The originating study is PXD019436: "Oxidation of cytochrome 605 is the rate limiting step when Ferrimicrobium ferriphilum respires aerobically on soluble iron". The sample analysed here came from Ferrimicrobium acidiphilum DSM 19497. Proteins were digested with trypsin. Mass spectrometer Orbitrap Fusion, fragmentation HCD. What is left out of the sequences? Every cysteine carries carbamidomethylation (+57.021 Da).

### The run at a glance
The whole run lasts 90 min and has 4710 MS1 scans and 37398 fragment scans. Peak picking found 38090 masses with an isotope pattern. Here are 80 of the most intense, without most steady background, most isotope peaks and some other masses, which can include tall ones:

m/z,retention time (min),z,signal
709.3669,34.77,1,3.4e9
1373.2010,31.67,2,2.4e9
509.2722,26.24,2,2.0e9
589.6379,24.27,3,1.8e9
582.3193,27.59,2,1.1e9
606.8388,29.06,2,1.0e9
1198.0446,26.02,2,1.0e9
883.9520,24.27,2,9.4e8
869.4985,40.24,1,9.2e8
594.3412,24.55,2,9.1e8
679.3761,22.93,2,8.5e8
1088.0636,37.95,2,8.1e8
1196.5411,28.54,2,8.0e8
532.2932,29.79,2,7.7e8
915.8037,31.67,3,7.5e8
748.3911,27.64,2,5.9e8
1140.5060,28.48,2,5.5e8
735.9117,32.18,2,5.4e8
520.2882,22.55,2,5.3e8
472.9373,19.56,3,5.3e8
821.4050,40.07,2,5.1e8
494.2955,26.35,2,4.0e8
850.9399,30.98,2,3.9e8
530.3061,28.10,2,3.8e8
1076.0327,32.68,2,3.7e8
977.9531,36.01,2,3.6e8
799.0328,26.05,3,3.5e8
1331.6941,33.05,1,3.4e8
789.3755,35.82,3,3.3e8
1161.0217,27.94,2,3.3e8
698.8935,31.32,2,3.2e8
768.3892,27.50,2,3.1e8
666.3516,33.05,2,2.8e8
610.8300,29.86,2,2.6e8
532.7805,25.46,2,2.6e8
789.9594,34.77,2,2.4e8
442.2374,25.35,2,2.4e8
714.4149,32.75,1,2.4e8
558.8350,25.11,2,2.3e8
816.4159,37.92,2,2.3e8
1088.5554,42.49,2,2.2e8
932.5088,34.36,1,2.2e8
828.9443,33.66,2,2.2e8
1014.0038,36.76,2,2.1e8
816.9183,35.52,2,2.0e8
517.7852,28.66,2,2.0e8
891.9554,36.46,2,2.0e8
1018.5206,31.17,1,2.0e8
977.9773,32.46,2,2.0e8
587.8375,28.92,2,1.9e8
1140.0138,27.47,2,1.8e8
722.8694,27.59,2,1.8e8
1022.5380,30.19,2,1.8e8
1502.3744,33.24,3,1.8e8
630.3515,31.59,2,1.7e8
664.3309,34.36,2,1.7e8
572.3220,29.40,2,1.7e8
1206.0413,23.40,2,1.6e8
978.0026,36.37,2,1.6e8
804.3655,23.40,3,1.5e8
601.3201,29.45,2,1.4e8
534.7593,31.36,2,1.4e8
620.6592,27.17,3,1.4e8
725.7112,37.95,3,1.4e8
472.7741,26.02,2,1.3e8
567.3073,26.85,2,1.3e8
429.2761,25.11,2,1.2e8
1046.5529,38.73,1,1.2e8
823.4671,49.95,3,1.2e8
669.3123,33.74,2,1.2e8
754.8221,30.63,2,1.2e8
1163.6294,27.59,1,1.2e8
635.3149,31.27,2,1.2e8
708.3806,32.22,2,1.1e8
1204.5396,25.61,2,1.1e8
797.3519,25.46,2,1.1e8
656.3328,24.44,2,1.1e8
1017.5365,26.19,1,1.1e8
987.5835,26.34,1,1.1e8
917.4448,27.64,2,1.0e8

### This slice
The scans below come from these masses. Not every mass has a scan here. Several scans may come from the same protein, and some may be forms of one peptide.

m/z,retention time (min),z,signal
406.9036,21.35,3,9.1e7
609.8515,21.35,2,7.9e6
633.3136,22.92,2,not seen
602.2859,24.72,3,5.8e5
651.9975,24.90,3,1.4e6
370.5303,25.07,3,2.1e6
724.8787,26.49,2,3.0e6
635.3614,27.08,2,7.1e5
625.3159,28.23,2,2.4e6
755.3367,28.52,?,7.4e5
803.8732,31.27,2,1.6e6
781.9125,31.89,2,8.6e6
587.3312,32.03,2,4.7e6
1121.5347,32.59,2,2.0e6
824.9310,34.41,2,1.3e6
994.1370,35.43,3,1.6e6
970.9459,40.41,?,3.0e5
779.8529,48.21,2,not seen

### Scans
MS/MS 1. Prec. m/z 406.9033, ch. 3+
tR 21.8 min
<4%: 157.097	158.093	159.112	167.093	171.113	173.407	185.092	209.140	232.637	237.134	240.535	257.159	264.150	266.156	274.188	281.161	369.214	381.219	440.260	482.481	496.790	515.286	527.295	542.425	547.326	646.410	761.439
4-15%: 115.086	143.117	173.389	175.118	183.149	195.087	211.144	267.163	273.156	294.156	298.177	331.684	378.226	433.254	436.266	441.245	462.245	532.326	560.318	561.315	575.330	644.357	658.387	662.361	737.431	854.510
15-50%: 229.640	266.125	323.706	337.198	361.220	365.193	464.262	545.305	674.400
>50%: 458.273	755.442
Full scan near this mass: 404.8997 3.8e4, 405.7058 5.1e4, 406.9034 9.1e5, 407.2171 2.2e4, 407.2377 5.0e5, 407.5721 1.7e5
Top candidate: VAGHVPLSPSVR
Probability: 99%
Source protein: Penicillin-binding protein PbpB (pbpB1, A0A0D8FXR8)
Assigned peaks: 175.118: y1, 274.188: y2, 361.220: y3, 458.273: y4, 229.640: y4^2+, 545.305: y5, 273.156: y5^2+, 658.387: y6, 755.442: y7, 378.226: y7^2+, 854.510: y8, 560.318: y11^2+, 171.113: b2, 365.193: b4, 464.262: b5, 232.637: b5^2+, 561.315: b6, 281.161: b6^2+, 674.400: b7, 381.219: b8^2+, 158.093: y1-17, 257.159: y2-17, 440.260: y4-18, 441.245: y4-17, 527.295: y5-18, 264.150: y5-18^2+, 737.431: y7-18, 143.117: a2, 337.198: a4, 436.266: a5, 157.097: SP-28 internal, 167.093: GH-28 internal, 183.149: PL-28 internal, 185.092: SP internal, 195.087: GH internal, 209.140: HV-28 internal, 211.144: PL internal, 237.134: HV internal, 266.125: AGH internal, 294.156: GHV internal, 298.177: PLS internal

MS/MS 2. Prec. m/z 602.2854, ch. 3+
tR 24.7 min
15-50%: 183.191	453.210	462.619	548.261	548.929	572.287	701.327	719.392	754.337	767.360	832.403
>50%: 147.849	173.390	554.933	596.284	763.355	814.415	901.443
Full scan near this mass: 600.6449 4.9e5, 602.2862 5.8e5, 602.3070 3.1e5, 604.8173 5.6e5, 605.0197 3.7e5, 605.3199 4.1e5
Top candidate: AAHEQVMHSLQ(deam)YAYR
Probability: 90%
Source protein: Large ribosomal subunit protein bL20 (rplT, A0A0D8FT79)
Assigned peaks: 572.287: y4, 701.327: y5, 814.415: y6, 901.443: y7, 763.355: y12^2+, 554.933: y13^3+, 767.360: b7, 596.284: prec-18^3+

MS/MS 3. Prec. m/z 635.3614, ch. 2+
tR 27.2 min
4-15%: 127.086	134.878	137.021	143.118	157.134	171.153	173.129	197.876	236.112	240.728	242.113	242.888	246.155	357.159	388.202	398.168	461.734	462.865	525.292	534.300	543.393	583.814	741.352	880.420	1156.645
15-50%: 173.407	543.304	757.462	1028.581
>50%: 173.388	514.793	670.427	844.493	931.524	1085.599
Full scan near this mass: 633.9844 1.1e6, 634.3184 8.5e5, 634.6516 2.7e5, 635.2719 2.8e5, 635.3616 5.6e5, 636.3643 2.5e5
Top candidate: LAGPSSSPTLLAR
Probability: 99%
Source protein: Lipoprotein LpqB (FEAC_19450, A0A0D8FST7)
Assigned peaks: 246.155: y2, 670.427: y6, 757.462: y7, 844.493: y8, 931.524: y9, 1028.581: y10, 514.793: y10^2+, 1085.599: y11, 543.304: y11^2+, 1156.645: y12, 534.300: y11-18^2+, 157.134: a2, 242.113: GPS internal

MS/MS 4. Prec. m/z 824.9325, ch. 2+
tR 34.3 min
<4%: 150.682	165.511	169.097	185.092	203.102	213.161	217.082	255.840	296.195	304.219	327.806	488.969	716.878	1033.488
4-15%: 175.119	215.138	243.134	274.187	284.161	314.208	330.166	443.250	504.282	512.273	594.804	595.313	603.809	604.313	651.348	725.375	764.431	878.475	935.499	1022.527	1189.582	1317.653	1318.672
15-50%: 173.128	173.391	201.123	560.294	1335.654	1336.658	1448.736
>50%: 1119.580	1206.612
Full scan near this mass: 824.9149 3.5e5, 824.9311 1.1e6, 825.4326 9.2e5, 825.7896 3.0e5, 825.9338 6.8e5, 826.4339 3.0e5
Top candidate: TVLESPSGNLFTEVR
Probability: 99%
Source protein: Lipoprotein LpqB (FEAC_19450, A0A0D8FST7)
Assigned peaks: 175.119: y1, 274.187: y2, 504.282: y4, 651.348: y5, 764.431: y6, 878.475: y7, 935.499: y8, 1022.527: y9, 1119.580: y10, 560.294: y10^2+, 1206.612: y11, 603.809: y11^2+, 1335.654: y12, 1448.736: y13, 201.123: b2, 314.208: b3, 443.250: b4, 1189.582: y11-17, 594.804: y11-18^2+, 1317.653: y12-18, 296.195: b3-18, 512.273: b5-18, 173.128: a2, 185.092: SP internal, 213.161: VL internal, 215.138: LE-28 internal, 217.082: ES internal, 243.134: LE internal, 330.166: LES internal, 604.313: y11^2+ isotope, 1336.658: y12 isotope

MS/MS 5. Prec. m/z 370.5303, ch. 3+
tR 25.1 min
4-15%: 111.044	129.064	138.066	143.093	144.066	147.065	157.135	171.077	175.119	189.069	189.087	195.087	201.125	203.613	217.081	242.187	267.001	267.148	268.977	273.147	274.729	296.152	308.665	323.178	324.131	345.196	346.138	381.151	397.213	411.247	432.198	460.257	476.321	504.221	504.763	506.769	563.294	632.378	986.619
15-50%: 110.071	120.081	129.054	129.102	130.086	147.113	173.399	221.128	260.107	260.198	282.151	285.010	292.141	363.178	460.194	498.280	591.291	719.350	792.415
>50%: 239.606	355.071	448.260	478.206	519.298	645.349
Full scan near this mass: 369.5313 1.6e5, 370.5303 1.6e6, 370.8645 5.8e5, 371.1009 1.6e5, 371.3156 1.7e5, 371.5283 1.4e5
Top candidate: PGHADLAGMLK
Probability: 99%
Source protein: Chorismate synthase (aroC, A0A0D8FU65)
Assigned peaks: 147.113: y1, 260.198: y2, 448.260: y4, 519.298: y5, 632.378: y6, 506.769: y10^2+, 292.141: b3, 363.178: b4, 478.206: b5, 239.606: b5^2+, 591.291: b6, 296.152: b6^2+, 719.350: b8, 129.102: y1-18, 130.086: y1-17, 242.187: y2-18, 460.194: b5-18, 563.294: a6, 189.069: GM internal, 195.087: GH internal, 260.107: AGM internal, 324.131: HAD internal, 381.151: GHAD internal, 110.071: imm(H)

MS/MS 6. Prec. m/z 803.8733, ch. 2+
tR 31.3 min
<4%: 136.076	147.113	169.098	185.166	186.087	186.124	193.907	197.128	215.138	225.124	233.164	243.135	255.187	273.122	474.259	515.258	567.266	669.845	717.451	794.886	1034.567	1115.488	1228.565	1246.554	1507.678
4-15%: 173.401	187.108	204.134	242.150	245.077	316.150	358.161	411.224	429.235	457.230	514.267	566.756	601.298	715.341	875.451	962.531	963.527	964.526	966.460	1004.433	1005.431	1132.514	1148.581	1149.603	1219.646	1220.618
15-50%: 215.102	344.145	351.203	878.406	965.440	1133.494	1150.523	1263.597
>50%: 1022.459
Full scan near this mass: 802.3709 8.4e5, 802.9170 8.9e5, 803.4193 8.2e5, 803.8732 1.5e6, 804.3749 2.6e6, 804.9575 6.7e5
Top candidate: VN(deam)Q(deam)LQGSYNSYFGK
Probability: 99%
Source protein: Penicillin-binding protein PbpB (pbpB1, A0A0D8FXR8)
Assigned peaks: 147.113: y1, 204.134: y2, 351.203: y3, 514.267: y4, 601.298: y5, 715.341: y6, 878.406: y7, 965.440: y8, 1022.459: y9, 1150.523: y10, 1263.597: y11, 1507.678: y13, 215.102: b2, 344.145: b3, 457.230: b4, 186.124: y2-18, 1005.431: y9-17, 1132.514: y10-18, 1133.494: y10-17, 566.756: y10-18^2+, 187.108: a2, 316.150: a3, 429.235: a4, 186.087: QG internal, 215.138: Q(deam)L-28 internal, 242.150: LQ internal, 243.135: Q(deam)L internal, 245.077: N(deam)Q(deam) internal, 273.122: QGS internal, 358.161: N(deam)Q(deam)L internal, 136.076: imm(Y)

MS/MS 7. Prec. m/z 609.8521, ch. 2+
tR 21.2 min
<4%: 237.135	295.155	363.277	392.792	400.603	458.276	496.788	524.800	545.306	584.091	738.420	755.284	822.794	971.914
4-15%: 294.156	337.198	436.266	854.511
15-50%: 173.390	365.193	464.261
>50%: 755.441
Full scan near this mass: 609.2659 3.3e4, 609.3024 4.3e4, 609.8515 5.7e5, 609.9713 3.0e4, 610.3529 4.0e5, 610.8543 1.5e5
Same neutral mass as scan 1, in a different charge state. Recurring here: that scan's b4, b5, y4, y5, y7 and y8.
Top candidate: VAGHVPLSPSVR
Probability: 90%
Source protein: Penicillin-binding protein PbpB (pbpB1, A0A0D8FXR8)
Assigned peaks: 458.276: y4, 545.306: y5, 755.441: y7, 854.511: y8, 524.800: y10^2+, 365.193: b4, 464.261: b5, 738.420: y7-17, 337.198: a4, 436.266: a5, 237.135: HV internal, 294.156: GHV internal

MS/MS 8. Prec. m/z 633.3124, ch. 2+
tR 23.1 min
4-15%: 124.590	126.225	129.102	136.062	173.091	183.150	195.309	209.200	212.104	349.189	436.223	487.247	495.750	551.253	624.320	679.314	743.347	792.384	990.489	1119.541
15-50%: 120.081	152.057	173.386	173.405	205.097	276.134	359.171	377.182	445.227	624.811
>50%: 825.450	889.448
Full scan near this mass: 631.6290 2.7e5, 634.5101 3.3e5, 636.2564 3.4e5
Top candidate: FGATPIQN(deam)M(ox)AAK
Probability: 90%
Alternatives: FGATPIQ(deam)NM(ox)AAK [5%]
Source protein: Penicillin-binding protein PbpB (pbpB1, A0A0D8FXR8)
Assigned peaks for the leading candidate: 436.223: y4, 551.253: y5, 679.314: y6, 889.448: y8, 445.227: y8^2+, 990.489: y9, 495.750: y9^2+, 205.097: b2, 276.134: b3, 377.182: b4, 129.102: y1-18, 825.450: y8-64, 359.171: b4-18, 349.189: a4, 173.091: AT internal, 120.081: imm(F)

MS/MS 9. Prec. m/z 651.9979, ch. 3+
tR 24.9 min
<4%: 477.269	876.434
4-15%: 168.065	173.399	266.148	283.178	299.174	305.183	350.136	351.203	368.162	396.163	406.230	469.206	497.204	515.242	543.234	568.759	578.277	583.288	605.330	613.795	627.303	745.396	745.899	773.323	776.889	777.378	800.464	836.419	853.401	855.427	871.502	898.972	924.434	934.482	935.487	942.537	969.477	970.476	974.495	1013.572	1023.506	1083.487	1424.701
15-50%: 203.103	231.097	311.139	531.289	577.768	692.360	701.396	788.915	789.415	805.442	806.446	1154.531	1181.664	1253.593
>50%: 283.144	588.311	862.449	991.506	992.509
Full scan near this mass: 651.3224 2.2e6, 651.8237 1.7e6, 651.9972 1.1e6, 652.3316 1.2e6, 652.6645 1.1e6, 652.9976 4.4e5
Top candidate: TEFSGGGHPAAAAVIGPTTGR
Probability: 99%
Source protein: Lipoprotein LpqB (FEAC_19450, A0A0D8FST7)
Assigned peaks: 531.289: y5, 266.148: y5^2+, 588.311: y6, 701.396: y7, 351.203: y7^2+, 800.464: y8, 871.502: y9, 942.537: y10, 1013.572: y11, 1181.664: y13, 745.396: y17^2+, 788.915: y18^2+, 862.449: y19^2+, 231.097: b2, 773.323: b8, 1083.487: b12, 1154.531: b13, 577.768: b13^2+, 1253.593: b14, 627.303: b14^2+, 568.759: b13-18^2+, 203.103: a2, 745.899: y17^2+ isotope, 789.415: y18^2+ isotope

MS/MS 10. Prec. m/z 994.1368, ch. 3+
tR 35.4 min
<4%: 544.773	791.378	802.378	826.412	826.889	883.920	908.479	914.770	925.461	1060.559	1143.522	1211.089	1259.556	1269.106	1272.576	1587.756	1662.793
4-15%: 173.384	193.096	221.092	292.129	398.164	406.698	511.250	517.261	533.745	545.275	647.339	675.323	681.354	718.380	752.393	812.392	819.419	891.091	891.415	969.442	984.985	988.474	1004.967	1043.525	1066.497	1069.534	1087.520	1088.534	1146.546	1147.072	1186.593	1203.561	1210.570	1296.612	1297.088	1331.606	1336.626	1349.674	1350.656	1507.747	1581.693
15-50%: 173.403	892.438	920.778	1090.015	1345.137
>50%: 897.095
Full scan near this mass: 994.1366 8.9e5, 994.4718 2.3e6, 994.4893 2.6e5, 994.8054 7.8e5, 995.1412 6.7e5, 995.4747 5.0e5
Top candidate: GYAPGDQIGLAGVEASYQN(deam)YLHGTPGSEK
Probability: 95%
Source protein: Penicillin-binding protein PbpB (pbpB1, A0A0D8FXR8)
Assigned peaks: 517.261: y5, 675.323: y7, 812.392: y8, 406.698: y8^2+, 925.461: y9, 1088.534: y10, 544.773: y10^2+, 1203.561: y11, 1331.606: y12, 1581.693: y14, 791.378: y14^2+, 826.889: y15^2+, 891.415: y16^2+, 969.442: y18^2+, 1004.967: y19^2+, 1090.015: y21^2+, 1146.546: y22^2+, 1210.570: y23^2+, 1296.612: y25^2+, 1345.137: y26^2+, 897.095: y26^3+, 920.778: y27^3+, 221.092: b2, 292.129: b3, 802.378: b8, 1043.525: b11, 1336.626: y26-17^2+, 1272.576: b25-17^2+, 193.096: a2, 988.474: prec-17^3+, 398.164: PGDQ internal, 511.250: PGDQI internal, 545.275: y10^2+ isotope

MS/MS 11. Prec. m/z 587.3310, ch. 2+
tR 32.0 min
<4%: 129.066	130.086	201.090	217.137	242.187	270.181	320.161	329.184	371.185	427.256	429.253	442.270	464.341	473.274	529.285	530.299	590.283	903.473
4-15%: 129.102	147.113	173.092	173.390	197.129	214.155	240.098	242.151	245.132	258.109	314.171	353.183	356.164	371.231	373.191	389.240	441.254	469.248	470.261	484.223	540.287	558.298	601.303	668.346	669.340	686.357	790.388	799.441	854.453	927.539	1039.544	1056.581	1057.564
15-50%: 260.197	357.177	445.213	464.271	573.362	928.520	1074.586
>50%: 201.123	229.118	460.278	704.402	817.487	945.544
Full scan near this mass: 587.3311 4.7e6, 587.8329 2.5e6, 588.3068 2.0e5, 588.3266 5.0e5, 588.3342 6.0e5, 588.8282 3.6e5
Top candidate: VEQLMIAEIK
Probability: 99%
Source protein: Chorismate synthase (aroC, A0A0D8FU65)
Assigned peaks: 147.113: y1, 260.197: y2, 389.240: y3, 460.278: y4, 573.362: y5, 704.402: y6, 817.487: y7, 945.544: y8, 473.274: y8^2+, 1074.586: y9, 229.118: b2, 357.177: b3, 470.261: b4, 601.303: b5, 129.102: y1-18, 130.086: y1-17, 242.187: y2-18, 371.231: y3-18, 442.270: y4-18, 927.539: y8-18, 928.520: y8-17, 464.271: y8-18^2+, 1056.581: y9-18, 1057.564: y9-17, 529.285: y9-17^2+, 201.123: a2, 329.184: a3, 214.155: QL-28 internal, 217.137: LM-28 internal, 240.098: EQ-18 internal, 242.151: QL internal, 245.132: LM internal, 258.109: EQ internal, 314.171: IAE internal, 373.191: QLM internal, 427.256: IAEI internal, 429.253: LMIA internal, 445.213: MIAE internal

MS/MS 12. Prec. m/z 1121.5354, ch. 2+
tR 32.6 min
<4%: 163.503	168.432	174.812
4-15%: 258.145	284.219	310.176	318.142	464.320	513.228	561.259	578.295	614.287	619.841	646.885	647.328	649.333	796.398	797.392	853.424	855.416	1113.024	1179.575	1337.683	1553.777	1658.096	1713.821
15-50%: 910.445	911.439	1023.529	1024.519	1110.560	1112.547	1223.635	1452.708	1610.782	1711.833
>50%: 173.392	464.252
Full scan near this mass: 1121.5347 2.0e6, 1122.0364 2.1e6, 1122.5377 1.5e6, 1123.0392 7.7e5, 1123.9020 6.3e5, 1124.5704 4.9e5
Top candidate: AVSGSETGTN(deam)NLSIGGFANPGYK
Probability: 90%
Alternatives: AVSGSETGTNN(deam)LSIGGFANPGYK [5%]
Source protein: Flagellar hook protein FlgE (flgE, A0A0D8FTH9)
Assigned peaks for the leading candidate: 310.176: y2, 464.252: y4, 578.295: y5, 649.333: y6, 796.398: y7, 853.424: y8, 910.445: y9, 1023.529: y10, 1110.560: y11, 1223.635: y12, 1337.683: y13, 1452.708: y14, 1553.777: y15, 1610.782: y16, 1711.833: y17, 258.145: b3, 797.392: y16-17^2+, 513.228: b6-18, 614.287: b7-18, 1112.547: prec-18^2+, 1113.024: prec-17^2+

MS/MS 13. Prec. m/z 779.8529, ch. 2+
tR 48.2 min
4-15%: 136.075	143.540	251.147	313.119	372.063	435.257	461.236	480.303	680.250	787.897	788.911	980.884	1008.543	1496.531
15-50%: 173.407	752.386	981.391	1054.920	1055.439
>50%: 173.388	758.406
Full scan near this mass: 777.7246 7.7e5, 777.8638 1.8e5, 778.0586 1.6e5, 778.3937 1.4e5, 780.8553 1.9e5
Top candidate: no peptide assigned

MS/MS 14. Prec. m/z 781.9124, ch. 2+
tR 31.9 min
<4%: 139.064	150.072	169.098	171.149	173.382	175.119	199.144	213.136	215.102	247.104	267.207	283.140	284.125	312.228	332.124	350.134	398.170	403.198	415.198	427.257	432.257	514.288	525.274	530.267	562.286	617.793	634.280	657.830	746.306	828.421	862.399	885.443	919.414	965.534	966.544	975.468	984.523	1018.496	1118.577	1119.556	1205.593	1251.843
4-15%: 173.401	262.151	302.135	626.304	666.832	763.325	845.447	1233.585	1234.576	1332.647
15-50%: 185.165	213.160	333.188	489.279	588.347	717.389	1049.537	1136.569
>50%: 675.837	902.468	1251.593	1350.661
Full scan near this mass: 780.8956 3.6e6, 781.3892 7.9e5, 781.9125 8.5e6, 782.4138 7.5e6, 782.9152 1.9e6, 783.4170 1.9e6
Top candidate: LVVN(deam)SFGQEVGVASR
Probability: 99%
Source protein: Penicillin-binding protein PbpB (pbpB1, A0A0D8FXR8)
Assigned peaks: 175.119: y1, 262.151: y2, 333.188: y3, 432.257: y4, 489.279: y5, 588.347: y6, 717.389: y7, 845.447: y8, 902.468: y9, 1049.537: y10, 525.274: y10^2+, 1136.569: y11, 1251.593: y12, 626.304: y12^2+, 1350.661: y13, 675.837: y13^2+, 213.160: b2, 312.228: b3, 427.257: b4, 514.288: b5, 885.443: y9-17, 1233.585: y12-18, 1234.576: y12-17, 617.793: y12-17^2+, 1332.647: y13-18, 666.832: y13-18^2+, 828.421: b8-18, 185.165: a2, 171.149: VV-28 internal, 199.144: VV internal, 215.102: VN(deam) internal, 284.125: VN(deam)S-18 internal, 302.135: VN(deam)S internal, 332.124: N(deam)SF-18 internal, 350.134: N(deam)SF internal

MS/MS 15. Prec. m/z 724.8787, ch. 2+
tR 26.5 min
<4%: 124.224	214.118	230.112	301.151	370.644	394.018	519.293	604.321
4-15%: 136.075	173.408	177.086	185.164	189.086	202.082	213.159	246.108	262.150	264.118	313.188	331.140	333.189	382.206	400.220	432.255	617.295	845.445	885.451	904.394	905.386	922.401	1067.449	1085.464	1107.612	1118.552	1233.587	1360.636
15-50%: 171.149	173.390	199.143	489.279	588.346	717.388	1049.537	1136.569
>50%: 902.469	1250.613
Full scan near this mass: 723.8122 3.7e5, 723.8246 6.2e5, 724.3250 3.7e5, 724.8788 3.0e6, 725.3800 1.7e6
Relative to scan 14, the neutral mass is about 114.07 Da lighter. The peaks in common include that scan's y4, y5, y6, y7, y8, y9, y10 and y11. Moved by the same mass: that scan's b4 to 313.188 (b3 here), b5 to 400.220 (b4 here).
Top candidate: VVNSFGQEVGVASR
Probability: 99%
Source protein: Penicillin-binding protein PbpB (pbpB1, A0A0D8FXR8)
Assigned peaks: 262.150: y2, 333.189: y3, 432.255: y4, 489.279: y5, 588.346: y6, 717.388: y7, 845.445: y8, 902.469: y9, 1049.537: y10, 1136.569: y11, 1250.613: y12, 199.143: b2, 313.188: b3, 400.220: b4, 885.451: y9-17, 1118.552: y11-18, 1233.587: y12-17, 617.295: y12-17^2+, 382.206: b4-18, 171.149: a2, 202.082: NS internal, 214.118: VN internal, 301.151: VNS internal

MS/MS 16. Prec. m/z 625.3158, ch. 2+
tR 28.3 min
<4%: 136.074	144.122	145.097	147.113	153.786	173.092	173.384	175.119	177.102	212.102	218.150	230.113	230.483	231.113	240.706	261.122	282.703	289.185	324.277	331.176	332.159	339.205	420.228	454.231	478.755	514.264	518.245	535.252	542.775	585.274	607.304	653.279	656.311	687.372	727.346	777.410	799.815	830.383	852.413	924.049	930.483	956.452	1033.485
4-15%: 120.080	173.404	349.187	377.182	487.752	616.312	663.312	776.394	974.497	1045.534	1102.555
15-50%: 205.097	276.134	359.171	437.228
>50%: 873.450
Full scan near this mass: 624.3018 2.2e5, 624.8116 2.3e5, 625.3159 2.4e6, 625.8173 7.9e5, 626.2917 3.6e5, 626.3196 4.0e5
Compared with scan 8, the neutral mass is about 15.99 Da lighter. The peaks in common include that scan's b2, b3 and b4. Shifted by that mass, divided by the ion's charge: that scan's y4 to 420.228, y5 to 535.252, y6 to 663.312, y8 to 873.450, y8^2+ to 437.228.
Top candidate: FGATPIQN(deam)MAAK
Probability: 90%
Alternatives: FGATPIQ(deam)NMAAK [5%]
Source protein: Penicillin-binding protein PbpB (pbpB1, A0A0D8FXR8)
Assigned peaks for the leading candidate: 147.113: y1, 218.150: y2, 289.185: y3, 420.228: y4, 535.252: y5, 663.312: y6, 332.159: y6^2+, 776.394: y7, 873.450: y8, 437.228: y8^2+, 974.497: y9, 487.752: y9^2+, 1045.534: y10, 1102.555: y11, 205.097: b2, 276.134: b3, 377.182: b4, 514.264: y10-18^2+, 542.775: y11-18^2+, 359.171: b4-18, 177.102: a2, 349.187: a4, 616.312: prec-18^2+, 145.097: AT-28 internal, 173.092: AT internal, 212.102: GAT-18 internal, 230.113: GAT internal, 339.205: PIQ internal, 454.231: PIQN(deam) internal, 585.274: PIQN(deam)M internal, 656.311: PIQN(deam)MA internal, 120.080: imm(F)

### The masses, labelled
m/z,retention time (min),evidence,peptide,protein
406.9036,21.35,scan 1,VAGHVPLSPSVR,pbpB1
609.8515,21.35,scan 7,VAGHVPLSPSVR,pbpB1
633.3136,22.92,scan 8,FGATPIQN(deam)M(ox)AAK (site uncertain),pbpB1
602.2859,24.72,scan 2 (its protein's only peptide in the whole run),AAHEQVMHSLQ(deam)YAYR,rplT (rests on one peptide)
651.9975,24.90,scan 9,TEFSGGGHPAAAAVIGPTTGR,Lipoprotein LpqB (A0A0D8FST7)
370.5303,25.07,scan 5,PGHADLAGMLK,aroC
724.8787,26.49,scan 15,VVNSFGQEVGVASR,pbpB1
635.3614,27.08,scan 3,LAGPSSSPTLLAR,Lipoprotein LpqB (A0A0D8FST7)
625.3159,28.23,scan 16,FGATPIQN(deam)MAAK (site uncertain),pbpB1
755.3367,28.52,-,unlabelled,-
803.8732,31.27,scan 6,VN(deam)Q(deam)LQGSYNSYFGK,pbpB1
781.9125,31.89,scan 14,LVVN(deam)SFGQEVGVASR,pbpB1
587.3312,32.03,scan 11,VEQLMIAEIK,aroC
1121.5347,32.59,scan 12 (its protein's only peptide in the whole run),AVSGSETGTN(deam)NLSIGGFANPGYK (site uncertain),flgE (rests on one peptide)
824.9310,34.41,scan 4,TVLESPSGNLFTEVR,Lipoprotein LpqB (A0A0D8FST7)
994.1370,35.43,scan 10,GYAPGDQIGLAGVEASYQN(deam)YLHGTPGSEK,pbpB1
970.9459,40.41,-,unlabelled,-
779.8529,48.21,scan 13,unlabelled,-

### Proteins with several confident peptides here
- Scans 1, 6, 7, 8, 10, 14, 15 and 16: 6 peptides of Penicillin-binding protein PbpB (pbpB1, A0A0D8FXR8). These scans cover residues 186-229, 258-271, 417-428 and 528-539 of its 691 residues.
- Scans 3, 4 and 9: 3 peptides of Lipoprotein LpqB (FEAC_19450, A0A0D8FST7). These scans cover residues 45-59, 198-210 and 245-265 of its 380 residues.
- Scans 5 and 11: 2 peptides of Chorismate synthase (aroC, A0A0D8FU65). These scans cover residues 106-116 and 193-202 of its 406 residues.